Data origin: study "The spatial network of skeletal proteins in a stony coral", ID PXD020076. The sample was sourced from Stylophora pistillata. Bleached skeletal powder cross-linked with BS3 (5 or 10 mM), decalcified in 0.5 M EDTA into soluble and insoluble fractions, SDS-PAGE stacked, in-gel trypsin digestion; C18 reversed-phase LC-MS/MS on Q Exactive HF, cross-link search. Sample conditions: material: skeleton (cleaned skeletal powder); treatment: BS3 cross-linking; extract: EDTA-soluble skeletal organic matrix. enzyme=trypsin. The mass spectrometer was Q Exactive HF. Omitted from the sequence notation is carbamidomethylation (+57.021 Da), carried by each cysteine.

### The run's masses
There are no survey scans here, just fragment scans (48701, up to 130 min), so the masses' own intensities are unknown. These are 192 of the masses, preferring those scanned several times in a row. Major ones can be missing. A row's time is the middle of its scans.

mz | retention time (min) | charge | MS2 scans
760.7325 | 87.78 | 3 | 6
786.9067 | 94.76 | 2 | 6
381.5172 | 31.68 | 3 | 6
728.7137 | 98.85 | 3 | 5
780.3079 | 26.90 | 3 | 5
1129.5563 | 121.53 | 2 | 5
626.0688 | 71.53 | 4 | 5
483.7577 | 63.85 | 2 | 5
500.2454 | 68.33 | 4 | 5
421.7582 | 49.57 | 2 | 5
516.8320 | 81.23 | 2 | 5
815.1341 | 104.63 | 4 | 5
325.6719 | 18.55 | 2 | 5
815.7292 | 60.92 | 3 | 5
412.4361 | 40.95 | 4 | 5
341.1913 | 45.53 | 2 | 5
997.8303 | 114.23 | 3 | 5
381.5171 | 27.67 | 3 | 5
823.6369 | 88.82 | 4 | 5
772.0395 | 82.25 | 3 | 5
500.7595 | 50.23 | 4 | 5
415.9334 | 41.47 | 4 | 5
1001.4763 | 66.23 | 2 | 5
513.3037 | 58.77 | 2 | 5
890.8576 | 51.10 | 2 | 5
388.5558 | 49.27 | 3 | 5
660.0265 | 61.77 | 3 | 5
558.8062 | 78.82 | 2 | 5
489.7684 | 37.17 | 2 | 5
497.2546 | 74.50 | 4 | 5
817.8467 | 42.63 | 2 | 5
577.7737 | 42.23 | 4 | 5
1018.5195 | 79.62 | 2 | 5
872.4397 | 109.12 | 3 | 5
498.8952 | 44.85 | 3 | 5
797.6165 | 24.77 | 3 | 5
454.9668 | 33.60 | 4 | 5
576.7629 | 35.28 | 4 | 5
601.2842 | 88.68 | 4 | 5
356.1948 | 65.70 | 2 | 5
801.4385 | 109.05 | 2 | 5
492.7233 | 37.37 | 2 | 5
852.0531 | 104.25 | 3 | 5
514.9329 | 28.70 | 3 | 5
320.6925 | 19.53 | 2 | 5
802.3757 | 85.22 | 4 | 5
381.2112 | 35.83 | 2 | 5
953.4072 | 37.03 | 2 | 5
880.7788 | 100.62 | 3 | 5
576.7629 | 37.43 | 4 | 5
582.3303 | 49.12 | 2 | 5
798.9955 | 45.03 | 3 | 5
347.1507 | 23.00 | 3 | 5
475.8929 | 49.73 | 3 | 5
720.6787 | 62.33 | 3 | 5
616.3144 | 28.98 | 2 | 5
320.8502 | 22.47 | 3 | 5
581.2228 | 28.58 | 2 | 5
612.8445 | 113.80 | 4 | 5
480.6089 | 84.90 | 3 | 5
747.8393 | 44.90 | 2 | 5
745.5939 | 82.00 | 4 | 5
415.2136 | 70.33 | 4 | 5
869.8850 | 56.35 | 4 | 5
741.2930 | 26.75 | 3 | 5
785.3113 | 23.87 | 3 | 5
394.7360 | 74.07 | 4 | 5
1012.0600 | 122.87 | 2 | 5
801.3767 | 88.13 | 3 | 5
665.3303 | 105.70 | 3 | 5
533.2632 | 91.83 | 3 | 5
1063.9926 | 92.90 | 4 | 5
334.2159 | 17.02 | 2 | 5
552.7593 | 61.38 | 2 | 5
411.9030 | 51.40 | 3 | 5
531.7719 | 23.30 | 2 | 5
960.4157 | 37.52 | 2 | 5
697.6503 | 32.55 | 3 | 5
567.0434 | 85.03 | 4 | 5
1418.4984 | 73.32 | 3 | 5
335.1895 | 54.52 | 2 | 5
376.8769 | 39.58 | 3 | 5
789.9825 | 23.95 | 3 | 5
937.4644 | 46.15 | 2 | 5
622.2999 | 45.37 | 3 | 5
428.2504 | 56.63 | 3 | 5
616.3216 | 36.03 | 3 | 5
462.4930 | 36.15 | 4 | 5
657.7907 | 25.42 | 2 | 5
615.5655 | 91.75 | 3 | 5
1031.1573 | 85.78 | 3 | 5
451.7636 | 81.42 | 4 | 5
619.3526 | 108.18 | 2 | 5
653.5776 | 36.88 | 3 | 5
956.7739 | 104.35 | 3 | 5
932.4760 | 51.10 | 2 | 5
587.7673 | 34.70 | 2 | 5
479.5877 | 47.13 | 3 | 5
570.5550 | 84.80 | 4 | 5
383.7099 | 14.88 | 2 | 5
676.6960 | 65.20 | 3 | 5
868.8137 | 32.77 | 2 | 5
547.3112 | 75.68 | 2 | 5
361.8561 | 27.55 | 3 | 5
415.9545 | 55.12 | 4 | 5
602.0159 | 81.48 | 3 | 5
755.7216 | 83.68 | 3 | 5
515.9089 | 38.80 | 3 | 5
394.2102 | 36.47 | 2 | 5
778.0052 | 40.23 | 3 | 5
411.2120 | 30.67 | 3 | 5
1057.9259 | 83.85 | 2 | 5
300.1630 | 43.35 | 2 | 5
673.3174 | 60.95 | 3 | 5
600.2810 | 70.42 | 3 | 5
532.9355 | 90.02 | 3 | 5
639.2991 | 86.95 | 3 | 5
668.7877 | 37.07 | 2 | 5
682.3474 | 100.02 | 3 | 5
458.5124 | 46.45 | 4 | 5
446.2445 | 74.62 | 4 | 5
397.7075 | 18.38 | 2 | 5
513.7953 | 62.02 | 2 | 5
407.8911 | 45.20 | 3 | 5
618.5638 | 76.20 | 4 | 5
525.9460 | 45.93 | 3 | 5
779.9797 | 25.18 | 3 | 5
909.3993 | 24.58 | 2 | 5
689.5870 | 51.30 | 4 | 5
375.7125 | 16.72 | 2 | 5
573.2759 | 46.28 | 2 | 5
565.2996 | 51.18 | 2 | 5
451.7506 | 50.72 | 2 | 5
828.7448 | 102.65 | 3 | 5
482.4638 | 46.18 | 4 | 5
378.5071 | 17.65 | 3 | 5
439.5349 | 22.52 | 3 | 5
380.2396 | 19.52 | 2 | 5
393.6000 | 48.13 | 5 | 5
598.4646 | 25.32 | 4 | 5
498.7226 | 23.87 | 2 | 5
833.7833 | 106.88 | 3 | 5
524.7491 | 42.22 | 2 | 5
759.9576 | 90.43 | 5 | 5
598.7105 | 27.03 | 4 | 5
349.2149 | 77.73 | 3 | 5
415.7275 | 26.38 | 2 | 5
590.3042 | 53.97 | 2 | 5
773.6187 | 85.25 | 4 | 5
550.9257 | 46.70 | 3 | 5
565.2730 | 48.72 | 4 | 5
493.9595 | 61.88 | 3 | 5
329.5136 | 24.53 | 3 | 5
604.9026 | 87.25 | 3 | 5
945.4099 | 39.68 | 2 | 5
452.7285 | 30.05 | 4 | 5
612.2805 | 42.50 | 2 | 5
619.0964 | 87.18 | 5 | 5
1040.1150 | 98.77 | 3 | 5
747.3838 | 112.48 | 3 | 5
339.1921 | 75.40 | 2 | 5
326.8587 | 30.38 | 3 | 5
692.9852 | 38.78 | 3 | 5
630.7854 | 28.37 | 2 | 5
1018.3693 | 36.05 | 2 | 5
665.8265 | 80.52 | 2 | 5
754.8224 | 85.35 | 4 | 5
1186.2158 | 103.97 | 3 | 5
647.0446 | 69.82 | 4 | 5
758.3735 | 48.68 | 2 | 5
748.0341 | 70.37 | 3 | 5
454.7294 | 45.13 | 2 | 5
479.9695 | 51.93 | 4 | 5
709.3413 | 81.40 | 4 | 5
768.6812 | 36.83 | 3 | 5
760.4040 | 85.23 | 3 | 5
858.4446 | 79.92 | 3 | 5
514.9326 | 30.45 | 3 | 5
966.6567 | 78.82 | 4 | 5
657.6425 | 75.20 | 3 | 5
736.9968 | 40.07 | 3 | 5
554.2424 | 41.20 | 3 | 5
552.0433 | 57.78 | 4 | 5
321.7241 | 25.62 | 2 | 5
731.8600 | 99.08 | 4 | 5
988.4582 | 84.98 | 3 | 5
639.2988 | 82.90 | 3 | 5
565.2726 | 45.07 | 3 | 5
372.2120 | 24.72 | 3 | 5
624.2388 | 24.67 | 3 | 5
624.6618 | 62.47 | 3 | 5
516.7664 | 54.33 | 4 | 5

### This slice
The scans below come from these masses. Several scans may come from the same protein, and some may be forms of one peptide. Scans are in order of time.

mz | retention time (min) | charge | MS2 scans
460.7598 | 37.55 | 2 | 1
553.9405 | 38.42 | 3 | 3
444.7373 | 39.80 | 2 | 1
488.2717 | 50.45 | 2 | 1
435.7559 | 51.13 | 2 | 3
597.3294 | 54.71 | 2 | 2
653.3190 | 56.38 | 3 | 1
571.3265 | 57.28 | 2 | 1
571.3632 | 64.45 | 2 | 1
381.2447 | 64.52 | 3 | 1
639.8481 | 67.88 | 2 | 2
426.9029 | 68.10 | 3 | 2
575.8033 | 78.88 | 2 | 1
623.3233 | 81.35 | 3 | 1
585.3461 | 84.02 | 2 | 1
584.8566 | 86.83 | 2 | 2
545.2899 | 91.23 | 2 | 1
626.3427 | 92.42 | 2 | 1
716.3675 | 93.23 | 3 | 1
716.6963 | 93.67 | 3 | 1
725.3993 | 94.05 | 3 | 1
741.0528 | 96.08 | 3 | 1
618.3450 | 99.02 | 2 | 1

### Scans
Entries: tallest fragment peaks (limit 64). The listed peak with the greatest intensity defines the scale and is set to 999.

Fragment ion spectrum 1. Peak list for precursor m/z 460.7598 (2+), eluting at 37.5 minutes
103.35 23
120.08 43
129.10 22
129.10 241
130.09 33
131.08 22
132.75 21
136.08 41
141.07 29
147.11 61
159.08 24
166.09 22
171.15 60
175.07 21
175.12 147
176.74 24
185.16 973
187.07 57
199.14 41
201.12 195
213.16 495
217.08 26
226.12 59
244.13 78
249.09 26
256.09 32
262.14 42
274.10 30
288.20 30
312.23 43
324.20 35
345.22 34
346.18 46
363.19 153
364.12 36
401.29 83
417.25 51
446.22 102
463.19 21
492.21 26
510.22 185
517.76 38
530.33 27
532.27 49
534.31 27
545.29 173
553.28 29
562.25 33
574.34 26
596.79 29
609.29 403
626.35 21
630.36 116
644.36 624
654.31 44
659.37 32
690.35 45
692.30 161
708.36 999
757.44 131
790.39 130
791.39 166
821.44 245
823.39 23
Matches:
#1 VLVVM(+15.99)TDK (confident)
Protein: Collagen alpha-6(VI) chain (COL6A6, A0A2B4SLF6)
Ion assignments: 708.36 is y6, 185.16 is a2, 644.36 is y6-64, 213.16 is b2, 609.29 is y5, 821.44 is y7, 129.10 is y1-18, 510.22 is y4, 545.29 is y5-64, 363.19 is y3, 757.44 is y7-64, 446.22 is y4-64, 244.13 is y2-18, 147.11 is y1, 171.15 is int. VV-28, 346.18 is int. VVM(+15.99), 690.35 is y6-18, 312.23 is b3, 262.14 is y2, 199.14 is int. VV, 364.12 is int. M(+15.99)TD, 130.09 is y1-17, 217.08 is int. TD, 249.09 is int. M(+15.99)T, 492.21 is y4-18, 463.19 is int. VM(+15.99)TD

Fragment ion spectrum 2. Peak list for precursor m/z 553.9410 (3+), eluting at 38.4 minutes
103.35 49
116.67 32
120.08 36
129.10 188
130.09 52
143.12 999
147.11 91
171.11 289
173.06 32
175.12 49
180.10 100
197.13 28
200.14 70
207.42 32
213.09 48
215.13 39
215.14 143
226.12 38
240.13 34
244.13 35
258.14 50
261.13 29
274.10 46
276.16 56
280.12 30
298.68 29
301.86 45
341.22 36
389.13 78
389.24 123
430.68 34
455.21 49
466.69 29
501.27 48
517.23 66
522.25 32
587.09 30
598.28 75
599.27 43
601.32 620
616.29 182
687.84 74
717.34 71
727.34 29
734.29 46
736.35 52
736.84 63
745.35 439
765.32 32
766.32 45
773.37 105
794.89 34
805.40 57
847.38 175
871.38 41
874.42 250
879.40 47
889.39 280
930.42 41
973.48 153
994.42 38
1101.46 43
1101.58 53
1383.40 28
Matches:
#1 AVN(+0.98)GTDKVTGDPDLEK (fairly confident)
Protein: Collagen alpha-6(VI) chain (COL6A6, A0A2B4SLF6)
Ion assignments: 143.12 is a2, 601.32 is y5, 745.35 is y14^2, 171.11 is b2, 874.42 is y8, 129.10 is y1-18, 973.48 is y9, 389.24 is y3, 773.37 is y7, 147.11 is y1, 389.13 is int. N(+0.98)GTD, 687.84 is y13^2, 736.84 is y14-17^2, 276.16 is y2, 1101.58 is y10, 130.09 is y1-17, 736.35 is y14-18^2, 258.14 is a3, 455.21 is int. PDLE, 213.09 is int. DP, 274.10 is int. N(+0.98)GT, 244.13 is int. DK, 794.89 is y15^2, 173.06 is int. N(+0.98)G

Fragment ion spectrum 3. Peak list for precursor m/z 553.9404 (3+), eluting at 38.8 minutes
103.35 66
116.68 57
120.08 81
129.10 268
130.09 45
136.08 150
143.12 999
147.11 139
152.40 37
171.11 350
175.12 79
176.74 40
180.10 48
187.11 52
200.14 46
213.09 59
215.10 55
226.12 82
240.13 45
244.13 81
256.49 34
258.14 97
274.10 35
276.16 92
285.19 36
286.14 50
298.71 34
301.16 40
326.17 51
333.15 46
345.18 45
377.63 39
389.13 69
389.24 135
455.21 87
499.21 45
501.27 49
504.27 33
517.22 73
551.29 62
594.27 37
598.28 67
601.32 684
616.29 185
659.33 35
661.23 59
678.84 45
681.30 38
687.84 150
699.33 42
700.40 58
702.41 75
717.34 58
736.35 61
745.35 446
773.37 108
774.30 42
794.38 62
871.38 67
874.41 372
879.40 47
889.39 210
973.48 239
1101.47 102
The same precursor as scan 2 and at about the same time. Recurring here: that scan's y2, y3, y5, y7, y8, y9, y13^2 and y14^2.
Matches:
#1 AVN(+0.98)GTDKVTGDPDLEK (confident)
Protein: Collagen alpha-6(VI) chain (COL6A6, A0A2B4SLF6)
Ion assignments: 143.12 is a2, 601.32 is y5, 745.35 is y14^2, 874.41 is y8, 171.11 is b2, 129.10 is y1-18, 973.48 is y9, 687.84 is y13^2, 147.11 is y1, 389.24 is y3, 773.37 is y7, 258.14 is a3, 276.16 is y2, 455.21 is int. PDLE, 244.13 is int. DK, 389.13 is int. N(+0.98)GTD, 551.29 is y10^2, 736.35 is y14-18^2, 213.09 is int. DP, 215.10 is int. VN(+0.98), 187.11 is int. VN(+0.98)-28, 326.17 is int. PDL, 286.14 is b3, 678.84 is y13-18^2, 130.09 is y1-17, 345.18 is int. TDK, 301.16 is y5^2, 659.33 is y12^2, 274.10 is int. N(+0.98)GT, 504.27 is y4

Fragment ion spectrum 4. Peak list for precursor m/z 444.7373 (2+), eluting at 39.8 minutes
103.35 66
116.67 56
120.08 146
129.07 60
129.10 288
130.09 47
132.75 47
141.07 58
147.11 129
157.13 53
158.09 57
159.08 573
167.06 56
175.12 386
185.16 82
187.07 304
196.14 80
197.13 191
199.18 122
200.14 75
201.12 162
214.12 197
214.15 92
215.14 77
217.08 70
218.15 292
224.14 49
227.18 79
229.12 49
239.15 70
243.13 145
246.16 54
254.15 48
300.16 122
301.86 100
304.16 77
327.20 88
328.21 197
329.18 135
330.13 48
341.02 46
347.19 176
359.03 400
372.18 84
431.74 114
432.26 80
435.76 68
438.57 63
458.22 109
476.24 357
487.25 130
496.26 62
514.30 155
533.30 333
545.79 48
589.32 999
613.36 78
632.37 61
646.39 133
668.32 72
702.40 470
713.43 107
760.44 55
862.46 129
Matches:
#1 DAILEEAK (confident)
Protein: protein disulfide-isomerase (PDIL2-1, A0A2B4T1J6)
Ion assignments: 589.32 is y5, 159.08 is a2, 702.40 is y6, 476.24 is y4, 187.07 is b2, 218.15 is y2, 129.10 is y1-18, 347.19 is y3, 201.12 is y2-17, 243.13 is int. LE, 329.18 is y3-18, 147.11 is y1, 300.16 is b3, 199.18 is int. IL-28, 458.22 is y4-18, 372.18 is int. LEE, 227.18 is int. IL, 215.14 is int. LE-28, 200.14 is y2-18, 330.13 is int. EEA, 130.09 is y1-17

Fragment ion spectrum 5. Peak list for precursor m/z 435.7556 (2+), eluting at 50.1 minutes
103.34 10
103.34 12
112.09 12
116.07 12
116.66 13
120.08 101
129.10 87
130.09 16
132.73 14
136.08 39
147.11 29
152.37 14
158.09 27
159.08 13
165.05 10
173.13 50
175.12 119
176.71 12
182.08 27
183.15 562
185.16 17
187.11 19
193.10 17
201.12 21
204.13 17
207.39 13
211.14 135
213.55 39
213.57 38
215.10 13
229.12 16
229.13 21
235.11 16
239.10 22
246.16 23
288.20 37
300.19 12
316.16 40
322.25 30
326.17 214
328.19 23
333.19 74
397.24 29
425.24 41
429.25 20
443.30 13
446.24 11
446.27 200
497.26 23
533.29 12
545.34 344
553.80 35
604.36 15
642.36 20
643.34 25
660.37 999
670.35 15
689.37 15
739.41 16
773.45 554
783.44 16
Matches:
#1 PLDVISAR (confident)
Protein: Collagen alpha-6(VI) chain (COL6A6, A0A2B4SLF6)
Ion assignments: 660.37 is y6, 183.15 is a2, 773.45 is y7, 545.34 is y5, 326.17 is b3, 446.27 is y4, 211.14 is b2, 175.12 is y1, 333.19 is y3, 173.13 is int. IS-28, 425.24 is b4, 316.16 is y3-17, 397.24 is a4, 158.09 is y1-17, 643.34 is y6-17, 246.16 is y2, 328.19 is int. LDV, 229.13 is y2-17, 201.12 is int. IS, 642.36 is y6-18, 429.25 is y4-17, 187.11 is int. DV-28, 229.12 is int. LD, 215.10 is int. DV, 159.08 is int. SA, 300.19 is int. VIS, 112.09 is imm(R-17)

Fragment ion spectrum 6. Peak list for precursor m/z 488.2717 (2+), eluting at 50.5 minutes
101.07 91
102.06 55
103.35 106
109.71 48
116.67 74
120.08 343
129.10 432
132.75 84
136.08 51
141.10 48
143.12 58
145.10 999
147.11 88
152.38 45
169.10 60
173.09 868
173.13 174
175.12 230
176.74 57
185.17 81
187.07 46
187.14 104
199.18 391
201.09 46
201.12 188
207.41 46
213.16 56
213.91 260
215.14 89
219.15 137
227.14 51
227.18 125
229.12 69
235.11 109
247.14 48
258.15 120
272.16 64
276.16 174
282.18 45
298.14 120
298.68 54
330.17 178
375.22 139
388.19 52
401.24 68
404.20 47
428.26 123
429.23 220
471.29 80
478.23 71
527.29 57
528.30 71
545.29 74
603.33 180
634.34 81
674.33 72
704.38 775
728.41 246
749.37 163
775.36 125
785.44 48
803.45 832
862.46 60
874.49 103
Matches:
#1 TAVTDLVQ(+0.98)K (confident)
Protein: Collagen alpha-6(VI) chain (COL6A6, A0A2B4SLF6)
Ion assignments: 145.10 is a2, 173.09 is b2, 803.45 is y7, 704.38 is y6, 129.10 is y1-18, 429.23 is y8-17^2, 201.12 is int. VT, 603.33 is y5, 330.17 is int. TDL, 276.16 is y2, 173.13 is int. VT-28, 375.22 is y3, 258.15 is y2-18, 874.49 is y8, 147.11 is y1, 185.17 is int. LV-28, 229.12 is int. DL, 272.16 is b3, 213.16 is int. LV, 785.44 is y7-18

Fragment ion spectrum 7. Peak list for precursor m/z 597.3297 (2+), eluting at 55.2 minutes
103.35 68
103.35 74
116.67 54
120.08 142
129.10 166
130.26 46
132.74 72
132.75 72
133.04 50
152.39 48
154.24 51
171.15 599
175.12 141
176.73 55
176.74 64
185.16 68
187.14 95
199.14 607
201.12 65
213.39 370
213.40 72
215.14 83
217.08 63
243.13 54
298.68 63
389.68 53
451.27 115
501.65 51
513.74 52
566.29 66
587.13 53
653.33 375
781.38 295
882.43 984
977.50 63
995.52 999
Matches:
#1 VVITQSDYIR (confident)
Protein: Collagen alpha-6(VI) chain (COL6A6, A0A2B4SLF6)
Ion assignments: 995.52 is y8, 882.43 is y7, 199.14 is b2, 171.15 is a2, 653.33 is y5, 781.38 is y6, 175.12 is y1, 451.27 is y3, 187.14 is int. IT-28, 215.14 is int. IT, 566.29 is y4, 977.50 is y8-18

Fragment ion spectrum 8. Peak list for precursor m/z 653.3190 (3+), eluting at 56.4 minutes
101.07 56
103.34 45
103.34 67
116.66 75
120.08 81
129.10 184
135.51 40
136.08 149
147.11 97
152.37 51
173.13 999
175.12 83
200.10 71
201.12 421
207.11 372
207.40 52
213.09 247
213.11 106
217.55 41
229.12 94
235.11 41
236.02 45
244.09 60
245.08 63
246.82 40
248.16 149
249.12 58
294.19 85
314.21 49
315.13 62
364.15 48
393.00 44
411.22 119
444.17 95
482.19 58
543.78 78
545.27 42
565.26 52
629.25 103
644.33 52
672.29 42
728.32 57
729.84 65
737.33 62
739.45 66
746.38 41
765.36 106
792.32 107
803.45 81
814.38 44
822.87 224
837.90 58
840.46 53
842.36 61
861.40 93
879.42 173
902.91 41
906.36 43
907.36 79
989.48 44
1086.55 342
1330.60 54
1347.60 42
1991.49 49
Matches:
#1 SLIDAQEDPKDATYYTK (confident)
Protein: protein disulfide-isomerase (PDIL2-1, A0A2B4T1J6)
Ion assignments: 173.13 is a2, 201.12 is b2, 1086.55 is y9, 822.87 is y14^2, 129.10 is y1-18, 879.42 is y15^2, 248.16 is y2, 136.08 is imm(Y), 411.22 is y3, 765.36 is y13^2, 147.11 is y1, 444.17 is int. DAQE, 229.12 is int. ID, 861.40 is y7, 543.78 is y9^2, 200.10 is int. AQ, 729.84 is y12^2, 245.08 is int. ED, 315.13 is int. DAQ, 101.07 is imm(Q), 1330.60 is y11, 314.21 is b3, 746.38 is y6

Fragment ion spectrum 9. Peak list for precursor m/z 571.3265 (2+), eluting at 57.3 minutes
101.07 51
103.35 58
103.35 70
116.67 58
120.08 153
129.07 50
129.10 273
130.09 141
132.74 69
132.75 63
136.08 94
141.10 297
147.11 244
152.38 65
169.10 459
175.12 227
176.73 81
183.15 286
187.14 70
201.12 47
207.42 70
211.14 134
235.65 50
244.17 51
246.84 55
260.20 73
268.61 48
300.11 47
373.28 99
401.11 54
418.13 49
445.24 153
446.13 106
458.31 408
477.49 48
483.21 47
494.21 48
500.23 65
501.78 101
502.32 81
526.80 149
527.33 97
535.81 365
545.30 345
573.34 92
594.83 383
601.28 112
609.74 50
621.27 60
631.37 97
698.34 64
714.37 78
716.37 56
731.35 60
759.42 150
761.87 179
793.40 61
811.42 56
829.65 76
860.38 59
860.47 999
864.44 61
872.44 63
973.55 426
Matches:
#1 APITQEELIK (confident)
Protein: Collagen alpha-6(VI) chain (COL6A6, A0A2B4SLF6)
Ion assignments: 860.47 is y7, 169.10 is b2, 973.55 is y8, 535.81 is y9^2, 141.10 is a2, 183.15 is int. PI-28, 129.10 is y1-18, 147.11 is y1, 759.42 is y6, 526.80 is y9-18^2, 130.09 is y1-17, 211.14 is int. PI, 373.28 is y3, 631.37 is y5, 502.32 is y4, 260.20 is y2, 500.23 is int. QEEL, 698.34 is int. PITQEE, 864.44 is b8-18, 101.07 is imm(Q)

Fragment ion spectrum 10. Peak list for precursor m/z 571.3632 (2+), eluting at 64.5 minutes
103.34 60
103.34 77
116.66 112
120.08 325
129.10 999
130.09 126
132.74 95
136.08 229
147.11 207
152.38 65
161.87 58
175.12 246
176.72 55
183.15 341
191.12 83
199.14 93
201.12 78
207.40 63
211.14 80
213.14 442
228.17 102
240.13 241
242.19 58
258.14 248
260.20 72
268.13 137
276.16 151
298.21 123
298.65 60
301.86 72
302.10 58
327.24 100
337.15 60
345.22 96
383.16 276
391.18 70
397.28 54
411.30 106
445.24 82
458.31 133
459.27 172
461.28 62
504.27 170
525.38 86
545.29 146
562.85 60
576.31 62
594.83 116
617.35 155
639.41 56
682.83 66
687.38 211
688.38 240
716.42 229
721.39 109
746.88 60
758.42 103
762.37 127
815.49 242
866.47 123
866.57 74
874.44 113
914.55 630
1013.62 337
Matches:
#1 KVVVVILDEK (confident)
Protein: Collagen alpha-6(VI) chain (COL6A6, A0A2B4SLF6)
Ion assignments: 129.10 is y1-18, 914.55 is y8, 1013.62 is y9, 258.14 is y2-18, 815.49 is y7, 716.42 is y6, 147.11 is y1, 504.27 is y4, 617.35 is y5, 276.16 is y2, 130.09 is y1-17, 298.21 is int. VVV, 411.30 is int. VVVI, 228.17 is b2, 327.24 is b3, 525.38 is b5, 211.14 is b2-17, 866.57 is b8, 391.18 is y3, 562.85 is p-17^2, 397.28 is int. VVVV

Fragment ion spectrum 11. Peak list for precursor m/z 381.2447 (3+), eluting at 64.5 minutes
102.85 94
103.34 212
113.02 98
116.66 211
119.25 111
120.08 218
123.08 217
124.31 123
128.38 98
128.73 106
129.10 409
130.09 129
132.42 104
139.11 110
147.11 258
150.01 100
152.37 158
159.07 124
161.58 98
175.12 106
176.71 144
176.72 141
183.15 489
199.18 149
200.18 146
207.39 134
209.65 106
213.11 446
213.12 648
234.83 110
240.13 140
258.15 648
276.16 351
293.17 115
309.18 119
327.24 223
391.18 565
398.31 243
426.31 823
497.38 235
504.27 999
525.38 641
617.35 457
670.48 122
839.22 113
The same neutral mass as scan 10, in a different charge state and at about the same time. Recurring here: that scan's b3, b5, y1, y2, y3, y4 and y5.
Matches:
#1 KVVVVILDEK (confident)
Protein: Collagen alpha-6(VI) chain (COL6A6, A0A2B4SLF6)
Ion assignments: 504.27 is y4, 426.31 is b4, 258.15 is y2-18, 525.38 is b5, 391.18 is y3, 617.35 is y5, 129.10 is y1-18, 276.16 is y2, 147.11 is y1, 398.31 is a4, 497.38 is a5, 327.24 is b3, 200.18 is a2, 130.09 is y1-17, 309.18 is y5^2

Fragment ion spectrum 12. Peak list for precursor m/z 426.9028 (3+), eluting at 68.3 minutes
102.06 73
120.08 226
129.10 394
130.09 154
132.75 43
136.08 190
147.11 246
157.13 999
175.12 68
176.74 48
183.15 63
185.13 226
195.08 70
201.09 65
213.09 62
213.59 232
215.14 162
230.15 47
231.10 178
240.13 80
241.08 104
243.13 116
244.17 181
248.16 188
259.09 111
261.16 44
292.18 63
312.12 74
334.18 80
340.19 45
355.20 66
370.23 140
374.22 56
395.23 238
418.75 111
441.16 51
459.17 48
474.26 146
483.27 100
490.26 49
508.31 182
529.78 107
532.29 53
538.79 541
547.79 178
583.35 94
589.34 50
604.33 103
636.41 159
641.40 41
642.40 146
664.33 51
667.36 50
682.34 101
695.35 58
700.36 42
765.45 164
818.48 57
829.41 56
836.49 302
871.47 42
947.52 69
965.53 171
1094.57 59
Matches:
#1 ALEEAEKLFTK (confident)
Protein: Collagen alpha-6(VI) chain (COL6A6, A0A2B4SLF6)
Ion assignments: 157.13 is a2, 538.79 is y9-18^2, 129.10 is y1-18, 836.49 is y7, 147.11 is y1, 395.23 is y3, 185.13 is b2, 120.08 is imm(F), 248.16 is y2, 508.31 is y4, 231.10 is int. EE-28, 547.79 is y9^2, 965.53 is y8, 765.45 is y6, 215.14 is int. LE-28, 636.41 is y5, 130.09 is y1-17, 474.26 is y8-18^2, 243.13 is int. LE, 418.75 is y7^2, 259.09 is int. EE, 241.08 is int. EE-18, 604.33 is y10^2, 483.27 is y8^2, 102.06 is imm(E), 947.52 is y8-18, 201.09 is int. EA, 1094.57 is y9, 818.48 is y7-18, 374.22 is y6-18^2, 459.17 is int. EEAE, 230.15 is y2-18, 261.16 is int. LF

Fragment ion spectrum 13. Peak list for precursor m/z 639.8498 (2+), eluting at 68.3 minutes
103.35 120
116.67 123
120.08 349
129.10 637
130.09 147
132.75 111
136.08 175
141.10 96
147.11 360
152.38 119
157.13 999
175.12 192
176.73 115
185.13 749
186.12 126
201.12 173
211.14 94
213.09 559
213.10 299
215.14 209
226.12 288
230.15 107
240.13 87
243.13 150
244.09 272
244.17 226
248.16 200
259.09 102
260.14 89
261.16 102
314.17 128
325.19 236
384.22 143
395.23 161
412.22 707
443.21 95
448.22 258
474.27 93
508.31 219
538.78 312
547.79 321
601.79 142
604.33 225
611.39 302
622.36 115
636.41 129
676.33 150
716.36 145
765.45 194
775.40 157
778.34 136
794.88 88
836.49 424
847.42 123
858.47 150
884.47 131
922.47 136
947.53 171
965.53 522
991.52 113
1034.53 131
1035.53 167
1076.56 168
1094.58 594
The same neutral mass as scan 12, in a different charge state and at about the same time. The peaks in common include that scan's y4, y5, y6, y7, y8, y9, y9^2 and y10^2.
Matches:
#1 ALEEAEKLFTK (confident)
Protein: Collagen alpha-6(VI) chain (COL6A6, A0A2B4SLF6)
Ion assignments: 157.13 is a2, 185.13 is b2, 129.10 is y1-18, 1094.58 is y9, 965.53 is y8, 836.49 is y7, 147.11 is y1, 120.08 is imm(F), 547.79 is y9^2, 538.78 is y9-18^2, 604.33 is y10^2, 508.31 is y4, 215.14 is int. LE-28, 248.16 is y2, 765.45 is y6, 947.53 is y8-18, 1076.56 is y9-18, 395.23 is y3, 243.13 is int. LE, 130.09 is y1-17, 884.47 is b8, 636.41 is y5, 314.17 is b3, 230.15 is y2-18, 259.09 is int. EE, 261.16 is int. LF, 443.21 is b4, 474.27 is y8-18^2

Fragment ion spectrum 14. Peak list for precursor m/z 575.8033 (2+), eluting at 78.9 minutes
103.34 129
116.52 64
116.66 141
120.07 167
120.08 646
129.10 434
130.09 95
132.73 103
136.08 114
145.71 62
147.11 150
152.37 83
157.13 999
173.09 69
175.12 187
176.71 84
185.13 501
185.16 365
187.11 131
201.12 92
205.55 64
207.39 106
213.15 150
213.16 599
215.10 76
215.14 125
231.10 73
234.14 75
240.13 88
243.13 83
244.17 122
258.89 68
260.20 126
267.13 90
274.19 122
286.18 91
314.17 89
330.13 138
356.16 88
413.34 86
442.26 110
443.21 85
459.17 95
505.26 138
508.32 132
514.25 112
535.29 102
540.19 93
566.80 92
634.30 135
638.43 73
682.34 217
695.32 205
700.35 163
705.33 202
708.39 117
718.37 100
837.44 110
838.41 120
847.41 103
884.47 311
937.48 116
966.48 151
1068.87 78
Against scan 13, this peptide measures about 128.09 Da lighter. The peaks in common include that scan's b2, b3, b4 and b8. Moved by the same mass: that scan's y2 to 120.07 (y1 here), y3 to 267.13 (y2 here), y5 to 508.32 (y4 here), y7 to 708.39 (y6 here), y8 to 837.44 (y7 here).
Matches:
#1 ALEEAEKLFT (confident)
Protein: Collagen alpha-6(VI) chain (COL6A6, A0A2B4SLF6)
Ion assignments: 157.13 is a2, 120.08 is imm(F), 185.13 is b2, 884.47 is b8, 120.07 is y1, 966.48 is y8, 330.13 is int. EEA, 508.32 is y4, 708.39 is y6, 514.25 is b5, 442.26 is int. AEKL, 837.44 is y7, 459.17 is int. EEAE, 566.80 is p-18^2, 286.18 is a3, 267.13 is y2, 314.17 is b3, 443.21 is b4

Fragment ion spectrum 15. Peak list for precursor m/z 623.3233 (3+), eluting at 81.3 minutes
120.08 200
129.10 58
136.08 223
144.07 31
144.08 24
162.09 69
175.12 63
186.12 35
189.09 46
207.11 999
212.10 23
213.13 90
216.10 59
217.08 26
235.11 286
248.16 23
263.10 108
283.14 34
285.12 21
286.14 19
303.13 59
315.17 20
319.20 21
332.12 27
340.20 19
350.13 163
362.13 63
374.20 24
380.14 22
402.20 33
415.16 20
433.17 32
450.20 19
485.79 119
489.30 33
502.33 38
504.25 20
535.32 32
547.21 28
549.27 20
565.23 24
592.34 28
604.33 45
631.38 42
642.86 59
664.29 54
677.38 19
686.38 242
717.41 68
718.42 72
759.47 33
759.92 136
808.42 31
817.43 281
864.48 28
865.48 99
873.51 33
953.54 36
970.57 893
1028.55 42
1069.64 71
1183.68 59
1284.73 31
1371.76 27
Matches:
#1 SFDFSTNVPNKT(+27.99)TLIR (fairly confident)
Protein: Collagen alpha-6(VI) chain (COL6A6, A0A2B4SLF6)
Ion assignments: 207.11 is a2, 970.57 is y8, 235.11 is b2, 817.43 is y14^2, 686.38 is y12^2, 120.08 is imm(F), 350.13 is b3, 759.92 is y13^2, 485.79 is y8^2, 263.10 is int. FD, 1069.64 is y9, 175.12 is y1, 642.86 is y11^2, 216.10 is int. TN, 1183.68 is y10, 303.13 is int. STN, 189.09 is int. ST, 631.38 is y5, 502.33 is y4, 953.54 is y8-17, 402.20 is int. STNV, 759.47 is y6, 873.51 is y7, 535.32 is y9^2, 1284.73 is y11, 808.42 is y14-18^2, 592.34 is y10^2, 332.12 is b3-18, 1371.76 is y12, 212.10 is int. PN, 285.12 is int. STN-18, 315.17 is int. TNV, 340.20 is int. PNK, 677.38 is y12-18^2, 450.20 is int. FSTN

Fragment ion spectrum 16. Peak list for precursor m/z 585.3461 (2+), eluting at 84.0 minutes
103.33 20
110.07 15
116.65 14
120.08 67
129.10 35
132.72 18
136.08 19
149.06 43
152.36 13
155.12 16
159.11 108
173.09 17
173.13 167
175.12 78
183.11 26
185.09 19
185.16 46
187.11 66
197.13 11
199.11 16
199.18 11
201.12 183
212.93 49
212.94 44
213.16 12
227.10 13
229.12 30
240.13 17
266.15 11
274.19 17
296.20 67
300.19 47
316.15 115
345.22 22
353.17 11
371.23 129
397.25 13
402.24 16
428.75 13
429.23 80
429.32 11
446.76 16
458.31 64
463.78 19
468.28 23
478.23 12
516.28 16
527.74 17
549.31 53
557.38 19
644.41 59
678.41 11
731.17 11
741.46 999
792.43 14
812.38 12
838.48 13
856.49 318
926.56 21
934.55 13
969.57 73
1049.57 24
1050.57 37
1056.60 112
Matches:
#1 LSIN(+0.98)PSVLAVR (confident)
Protein: Collagen alpha-6(VI) chain (COL6A6, A0A2B4SLF6)
Ion assignments: 741.46 is y7, 856.49 is y8, 201.12 is b2, 173.13 is a2, 371.23 is y7^2, 316.15 is int. SIN(+0.98), 1056.60 is y10, 159.11 is int. SV-28, 429.23 is b4, 175.12 is y1, 969.57 is y9, 296.20 is b3-18, 187.11 is int. SV, 458.31 is y4, 644.41 is y6, 300.19 is int. SVL, 185.16 is int. VL-28, 229.12 is int. IN(+0.98), 183.11 is b2-18, 468.28 is int. PSVLA, 345.22 is y3, 557.38 is y5, 185.09 is int. PS, 274.19 is y2, 428.75 is y8^2, 838.48 is y8-18, 397.25 is int. PSVL, 213.16 is int. VL

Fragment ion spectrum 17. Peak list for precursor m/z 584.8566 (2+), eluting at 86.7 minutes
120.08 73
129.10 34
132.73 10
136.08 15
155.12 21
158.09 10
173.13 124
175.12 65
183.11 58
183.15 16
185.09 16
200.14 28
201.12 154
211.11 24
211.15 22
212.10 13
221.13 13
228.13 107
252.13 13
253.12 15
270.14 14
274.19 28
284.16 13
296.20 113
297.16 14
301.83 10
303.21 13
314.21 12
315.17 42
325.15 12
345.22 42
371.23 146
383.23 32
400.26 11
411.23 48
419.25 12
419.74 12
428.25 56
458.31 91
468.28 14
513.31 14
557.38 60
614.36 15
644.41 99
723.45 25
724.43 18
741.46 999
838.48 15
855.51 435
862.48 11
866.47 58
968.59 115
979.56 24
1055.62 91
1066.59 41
Relative to scan 16, the neutral mass is about 0.98 Da lighter. The peaks in common include that scan's y1, y2, y3, y4, y5, y6, y7 and y7^2. Moved by the same mass: that scan's b4 to 428.25, y8 to 855.51, y9 to 968.59, y10 to 1055.62.
Matches:
#1 LSINPSVLAVR (confident)
Protein: Collagen alpha-6(VI) chain (COL6A6, A0A2B4SLF6)
Ion assignments: 741.46 is y7, 855.51 is y8, 201.12 is b2, 371.23 is y7^2, 173.13 is a2, 968.59 is y9, 296.20 is b3-18, 228.13 is int. IN, 644.41 is y6, 458.31 is y4, 1055.62 is y10, 175.12 is y1, 557.38 is y5, 183.11 is b2-18, 428.25 is b4, 345.22 is y3, 315.17 is int. SIN, 274.19 is y2, 200.14 is int. IN-28, 723.45 is y7-18, 724.43 is y7-17, 185.09 is int. PS, 838.48 is y8-17, 468.28 is int. PSVLA, 297.16 is int. SIN-18, 284.16 is int. PSV, 212.10 is int. NP, 314.21 is b3, 419.74 is y8-17^2, 419.25 is y8-18^2, 400.26 is a4, 158.09 is y1-17

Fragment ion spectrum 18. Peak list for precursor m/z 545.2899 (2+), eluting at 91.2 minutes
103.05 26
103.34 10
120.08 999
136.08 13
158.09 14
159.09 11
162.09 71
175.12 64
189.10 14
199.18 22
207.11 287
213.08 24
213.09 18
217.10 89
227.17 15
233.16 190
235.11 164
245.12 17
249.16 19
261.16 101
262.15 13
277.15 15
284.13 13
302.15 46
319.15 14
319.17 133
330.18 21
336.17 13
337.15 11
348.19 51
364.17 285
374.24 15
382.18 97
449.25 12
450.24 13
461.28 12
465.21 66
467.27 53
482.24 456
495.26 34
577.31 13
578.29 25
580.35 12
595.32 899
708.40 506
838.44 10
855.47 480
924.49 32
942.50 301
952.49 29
Matches:
#1 FSFIIYGSR (confident)
Protein: Collagen alpha-6(VI) chain (COL6A6, A0A2B4SLF6)
Ion assignments: 120.08 is imm(F), 595.32 is y5, 708.40 is y6, 855.47 is y7, 482.24 is y4, 942.50 is y8, 207.11 is a2, 364.17 is b3-18, 233.16 is int. FI-28, 235.11 is b2, 319.17 is y3, 261.16 is int. FI, 382.18 is b3, 217.10 is b2-18, 465.21 is y4-17, 175.12 is y1, 467.27 is a4, 348.19 is int. SFI, 302.15 is y3-17, 495.26 is b4, 924.49 is y8-18, 578.29 is y5-17, 199.18 is int. II-28, 330.18 is int. SFI-18, 249.16 is int. IY-28, 245.12 is y2-17, 227.17 is int. II, 374.24 is int. FII, 277.15 is int. IY, 158.09 is y1-17, 136.08 is imm(Y), 577.31 is y5-18, 262.15 is y2, 461.28 is int. SFII, 838.44 is y7-17

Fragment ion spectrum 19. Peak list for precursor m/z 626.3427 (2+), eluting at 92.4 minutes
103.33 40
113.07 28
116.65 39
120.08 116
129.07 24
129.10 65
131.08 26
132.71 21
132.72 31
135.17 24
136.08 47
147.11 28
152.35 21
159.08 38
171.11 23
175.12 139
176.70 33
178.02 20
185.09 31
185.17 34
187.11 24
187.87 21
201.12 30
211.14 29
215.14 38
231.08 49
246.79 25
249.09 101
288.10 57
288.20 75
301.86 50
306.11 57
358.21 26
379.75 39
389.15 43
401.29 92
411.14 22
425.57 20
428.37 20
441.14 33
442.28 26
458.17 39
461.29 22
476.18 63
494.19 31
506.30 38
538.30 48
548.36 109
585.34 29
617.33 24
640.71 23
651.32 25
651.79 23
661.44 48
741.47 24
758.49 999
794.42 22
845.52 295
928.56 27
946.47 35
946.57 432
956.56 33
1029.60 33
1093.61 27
Matches:
#1 GTM(+15.99)TSPLFLIR (confident)
Protein: EGF-like module-containing mucin-like hormone receptor-like 1 (Emr1, A0A2B4RKN8)
Ion assignments: 758.49 is y6, 946.57 is y8, 845.52 is y7, 175.12 is y1, 120.08 is imm(F), 548.36 is y4, 249.09 is int. TM(+15.99), 401.29 is y3, 288.20 is y2, 476.18 is b5-18, 288.10 is b3-18, 306.11 is b3, 231.08 is int. TM(+15.99)-18, 538.30 is y9-18^2, 661.44 is y5, 389.15 is b4-18, 379.75 is y6^2, 159.08 is b2, 946.47 is b9-18, 1029.60 is y9-64, 494.19 is b5, 185.09 is int. SP, 211.14 is int. PL, 928.56 is y8-18, 1093.61 is y9, 358.21 is int. PLF, 131.08 is a2, 741.47 is y6-17, 617.33 is p-18^2

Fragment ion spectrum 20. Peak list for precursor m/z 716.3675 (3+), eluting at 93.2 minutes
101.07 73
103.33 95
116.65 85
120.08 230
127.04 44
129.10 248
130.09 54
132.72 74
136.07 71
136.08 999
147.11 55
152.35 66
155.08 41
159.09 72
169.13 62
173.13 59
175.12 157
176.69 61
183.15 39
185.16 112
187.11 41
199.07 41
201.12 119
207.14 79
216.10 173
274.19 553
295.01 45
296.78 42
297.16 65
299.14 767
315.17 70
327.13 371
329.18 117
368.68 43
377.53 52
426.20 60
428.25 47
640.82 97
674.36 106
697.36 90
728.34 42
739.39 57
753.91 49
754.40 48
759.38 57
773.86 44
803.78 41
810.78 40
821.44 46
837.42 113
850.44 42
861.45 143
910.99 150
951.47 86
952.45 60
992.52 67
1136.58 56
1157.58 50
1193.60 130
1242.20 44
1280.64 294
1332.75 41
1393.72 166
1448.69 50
Matches:
#1 YYARSLISAQWRGFWDK (fairly confident)
Protein: Vitellogenin domain-containing protein (AWC38_SpisGene15611, A0A2B4RUM0)
Ion assignments: 136.08 is imm(Y), 299.14 is a2, 327.13 is b2, 1280.64 is y10, 129.10 is y1-18, 120.08 is imm(F), 216.10 is y3-17^2, 1393.72 is y11, 910.99 is y15^2, 1193.60 is y9, 201.12 is int. SL, 640.82 is y10^2, 697.36 is y11^2, 101.07 is imm(Q), 159.09 is imm(W), 992.52 is y16^2, 173.13 is int. SL-28, 739.39 is b12-18^2, 1136.58 is b10-17, 147.11 is y1, 130.09 is y1-17, 753.91 is y12^2, 754.40 is b6, 850.44 is b14^2

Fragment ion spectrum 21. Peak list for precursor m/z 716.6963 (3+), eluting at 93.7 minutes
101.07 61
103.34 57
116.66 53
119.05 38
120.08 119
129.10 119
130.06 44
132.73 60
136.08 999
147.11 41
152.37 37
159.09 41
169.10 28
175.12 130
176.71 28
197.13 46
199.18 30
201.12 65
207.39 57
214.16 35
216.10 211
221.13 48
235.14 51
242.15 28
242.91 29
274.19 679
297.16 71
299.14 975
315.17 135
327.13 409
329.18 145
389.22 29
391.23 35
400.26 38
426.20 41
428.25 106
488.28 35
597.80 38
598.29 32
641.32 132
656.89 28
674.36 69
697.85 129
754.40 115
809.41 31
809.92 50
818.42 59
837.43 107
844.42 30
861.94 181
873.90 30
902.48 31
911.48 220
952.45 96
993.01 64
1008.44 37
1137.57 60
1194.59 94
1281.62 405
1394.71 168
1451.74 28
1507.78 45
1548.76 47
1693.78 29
Matches:
#1 YYARSLISAQ(+0.98)WRGFWDK (tentative)
Protein: Vitellogenin domain-containing protein (AWC38_SpisGene15611, A0A2B4RUM0), if the peptide is right
Ion assignments: 136.08 is imm(Y), 299.14 is a2, 327.13 is b2, 1281.62 is y10, 911.48 is y15^2, 216.10 is y3-17^2, 1394.71 is y11, 641.32 is b5, 697.85 is y11^2, 120.08 is imm(F), 129.10 is y1-18, 754.40 is b6, 1194.59 is y9, 993.01 is y16^2, 1137.57 is b10-17, 1507.78 is y12, 147.11 is y1, 159.09 is imm(W), 597.80 is y9^2, 902.48 is y15-18^2

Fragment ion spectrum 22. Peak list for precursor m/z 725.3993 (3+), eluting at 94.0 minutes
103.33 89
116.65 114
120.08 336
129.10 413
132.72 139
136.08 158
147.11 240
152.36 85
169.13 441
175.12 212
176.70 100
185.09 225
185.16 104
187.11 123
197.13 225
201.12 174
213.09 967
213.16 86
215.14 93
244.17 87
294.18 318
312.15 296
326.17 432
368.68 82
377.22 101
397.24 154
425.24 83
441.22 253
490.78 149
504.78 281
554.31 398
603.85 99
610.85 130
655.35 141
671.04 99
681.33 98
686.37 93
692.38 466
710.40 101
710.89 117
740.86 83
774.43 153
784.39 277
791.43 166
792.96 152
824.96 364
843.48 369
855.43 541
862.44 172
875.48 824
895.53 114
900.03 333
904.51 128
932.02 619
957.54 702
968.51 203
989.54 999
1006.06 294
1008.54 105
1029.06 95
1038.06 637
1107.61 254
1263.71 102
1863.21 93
Matches:
#1 VPDLTTQRPVVIAETIM(+15.99)FK (confident)
Protein: Collagen alpha-6(VI) chain (COL6A6, A0A2B4SLF6)
Ion assignments: 989.54 is y17^2, 213.09 is int. PD, 875.48 is y15^2, 957.54 is y17-64^2, 1038.06 is y18^2, 932.02 is y16^2, 855.43 is y7, 692.38 is y18^3, 169.13 is a2, 326.17 is int. PDL, 129.10 is y1-18, 843.48 is y15-64^2, 824.96 is y14^2, 120.08 is imm(F), 900.03 is y16-64^2, 294.18 is y2, 312.15 is b3, 1006.06 is y18-64^2, 504.78 is b9^2, 784.39 is y6, 1107.61 is b10, 441.22 is y3, 147.11 is y1, 197.13 is b2, 185.09 is int. PD-28, 968.51 is y8, 791.43 is y7-64, 397.24 is a4, 774.43 is y13^2, 792.96 is y14-64^2, 655.35 is y5, 904.51 is y8-64, 1008.54 is b9, 185.16 is int. VI-28, 1263.71 is y11, 377.22 is y3-64, 710.40 is y12^2, 603.85 is b11^2, 1029.06 is y18-18^2, 215.14 is int. LT, 213.16 is int. VI, 425.24 is b4

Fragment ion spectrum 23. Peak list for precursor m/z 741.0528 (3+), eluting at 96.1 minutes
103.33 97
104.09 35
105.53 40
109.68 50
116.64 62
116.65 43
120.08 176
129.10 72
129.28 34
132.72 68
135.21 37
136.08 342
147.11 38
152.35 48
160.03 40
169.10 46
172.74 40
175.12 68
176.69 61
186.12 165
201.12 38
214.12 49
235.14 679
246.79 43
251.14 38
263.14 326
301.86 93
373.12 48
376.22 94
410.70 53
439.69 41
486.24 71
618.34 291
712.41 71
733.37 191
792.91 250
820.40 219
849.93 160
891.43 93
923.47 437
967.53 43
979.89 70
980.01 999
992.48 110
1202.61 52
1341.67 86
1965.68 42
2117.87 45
Matches:
#1 YVLFNPREPLTASN(+0.98)GLCLR (confident)
Protein: Collagen alpha-6(VI) chain (COL6A6, A0A2B4SLF6)
Ion assignments: 980.01 is y17^2, 235.14 is a2, 923.47 is y16^2, 136.08 is imm(Y), 263.14 is b2, 618.34 is y5, 792.91 is y14^2, 820.40 is y7, 733.37 is y6, 120.08 is imm(F), 849.93 is y15^2, 992.48 is y9, 376.22 is b3, 891.43 is y8, 175.12 is y1, 410.70 is y7^2, 1202.61 is y11

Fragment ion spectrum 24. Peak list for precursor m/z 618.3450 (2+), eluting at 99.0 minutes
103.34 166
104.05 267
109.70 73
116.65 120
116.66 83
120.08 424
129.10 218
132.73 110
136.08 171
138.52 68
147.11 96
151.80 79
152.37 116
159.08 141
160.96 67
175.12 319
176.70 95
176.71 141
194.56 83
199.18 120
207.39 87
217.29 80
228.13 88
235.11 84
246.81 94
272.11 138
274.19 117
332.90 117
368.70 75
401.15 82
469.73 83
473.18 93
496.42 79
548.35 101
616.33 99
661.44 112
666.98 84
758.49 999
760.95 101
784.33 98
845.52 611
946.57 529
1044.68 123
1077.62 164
Relative to scan 19, this peptide measures about 16.00 Da lighter. Recurring here: that scan's b2, y1, y4, y5, y6, y7 and y8. Moved by the same mass: that scan's y9 to 1077.62.
Matches:
#1 GTMTSPLFLIR (confident)
Protein: EGF-like module-containing mucin-like hormone receptor-like 1 (Emr1, A0A2B4RKN8)
Ion assignments: 758.49 is y6, 845.52 is y7, 946.57 is y8, 120.08 is imm(F), 175.12 is y1, 104.05 is imm(M), 1077.62 is y9, 159.08 is b2, 272.11 is b3-18, 661.44 is y5, 548.35 is y4

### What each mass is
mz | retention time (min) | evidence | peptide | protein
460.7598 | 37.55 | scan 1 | VLVVM(+15.99)TDK | COL6A6
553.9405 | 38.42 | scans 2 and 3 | AVN(+0.98)GTDKVTGDPDLEK | COL6A6
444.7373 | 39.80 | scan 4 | DAILEEAK | PDIL2-1
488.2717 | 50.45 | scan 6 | TAVTDLVQ(+0.98)K | COL6A6
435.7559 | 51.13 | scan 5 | PLDVISAR | COL6A6
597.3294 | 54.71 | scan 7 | VVITQSDYIR | COL6A6
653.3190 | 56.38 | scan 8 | SLIDAQEDPKDATYYTK | PDIL2-1
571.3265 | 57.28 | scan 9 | APITQEELIK | COL6A6
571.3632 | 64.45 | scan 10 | KVVVVILDEK | COL6A6
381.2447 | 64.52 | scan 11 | KVVVVILDEK | COL6A6
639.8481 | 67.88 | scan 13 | ALEEAEKLFTK | COL6A6
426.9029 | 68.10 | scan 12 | ALEEAEKLFTK | COL6A6
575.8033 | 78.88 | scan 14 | ALEEAEKLFT | COL6A6
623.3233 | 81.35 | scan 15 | SFDFSTNVPNKT(+27.99)TLIR | COL6A6
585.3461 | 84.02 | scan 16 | LSIN(+0.98)PSVLAVR | COL6A6
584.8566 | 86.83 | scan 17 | LSINPSVLAVR | COL6A6
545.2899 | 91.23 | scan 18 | FSFIIYGSR | COL6A6
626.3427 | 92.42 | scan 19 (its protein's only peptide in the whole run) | GTM(+15.99)TSPLFLIR | Emr1 (rests on one peptide)
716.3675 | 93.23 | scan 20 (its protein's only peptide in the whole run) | YYARSLISAQWRGFWDK | Vitellogenin domain-containing protein (A0A2B4RUM0) (rests on one peptide)
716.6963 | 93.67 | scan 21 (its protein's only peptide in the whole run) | YYARSLISAQ(+0.98)WRGFWDK (only a guess) | Vitellogenin domain-containing protein (A0A2B4RUM0), if the peptide is right (rests on one peptide)
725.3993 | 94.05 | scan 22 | VPDLTTQRPVVIAETIM(+15.99)FK | COL6A6
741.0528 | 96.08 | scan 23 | YVLFNPREPLTASN(+0.98)GLCLR | COL6A6
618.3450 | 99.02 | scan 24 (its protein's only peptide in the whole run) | GTMTSPLFLIR | Emr1 (rests on one peptide)

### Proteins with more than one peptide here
- Scans 1, 2, 3, 5, 6, 7, 9, 10, 11, 12, 13, 14, 15, 16, 17, 18, 22 and 23: 14 peptides of Collagen alpha-6(VI) chain (COL6A6, A0A2B4SLF6). These scans cover residues 159-177, 771-778, 822-840, 891-899, 909-945, 1003-1031, 1090-1105, 1141-1150 and 1160-1168 of its 1805 residues.
- Scans 4 and 8: 2 peptides of protein disulfide-isomerase (PDIL2-1, A0A2B4T1J6). These scans cover residues 280-304 of its 359 residues.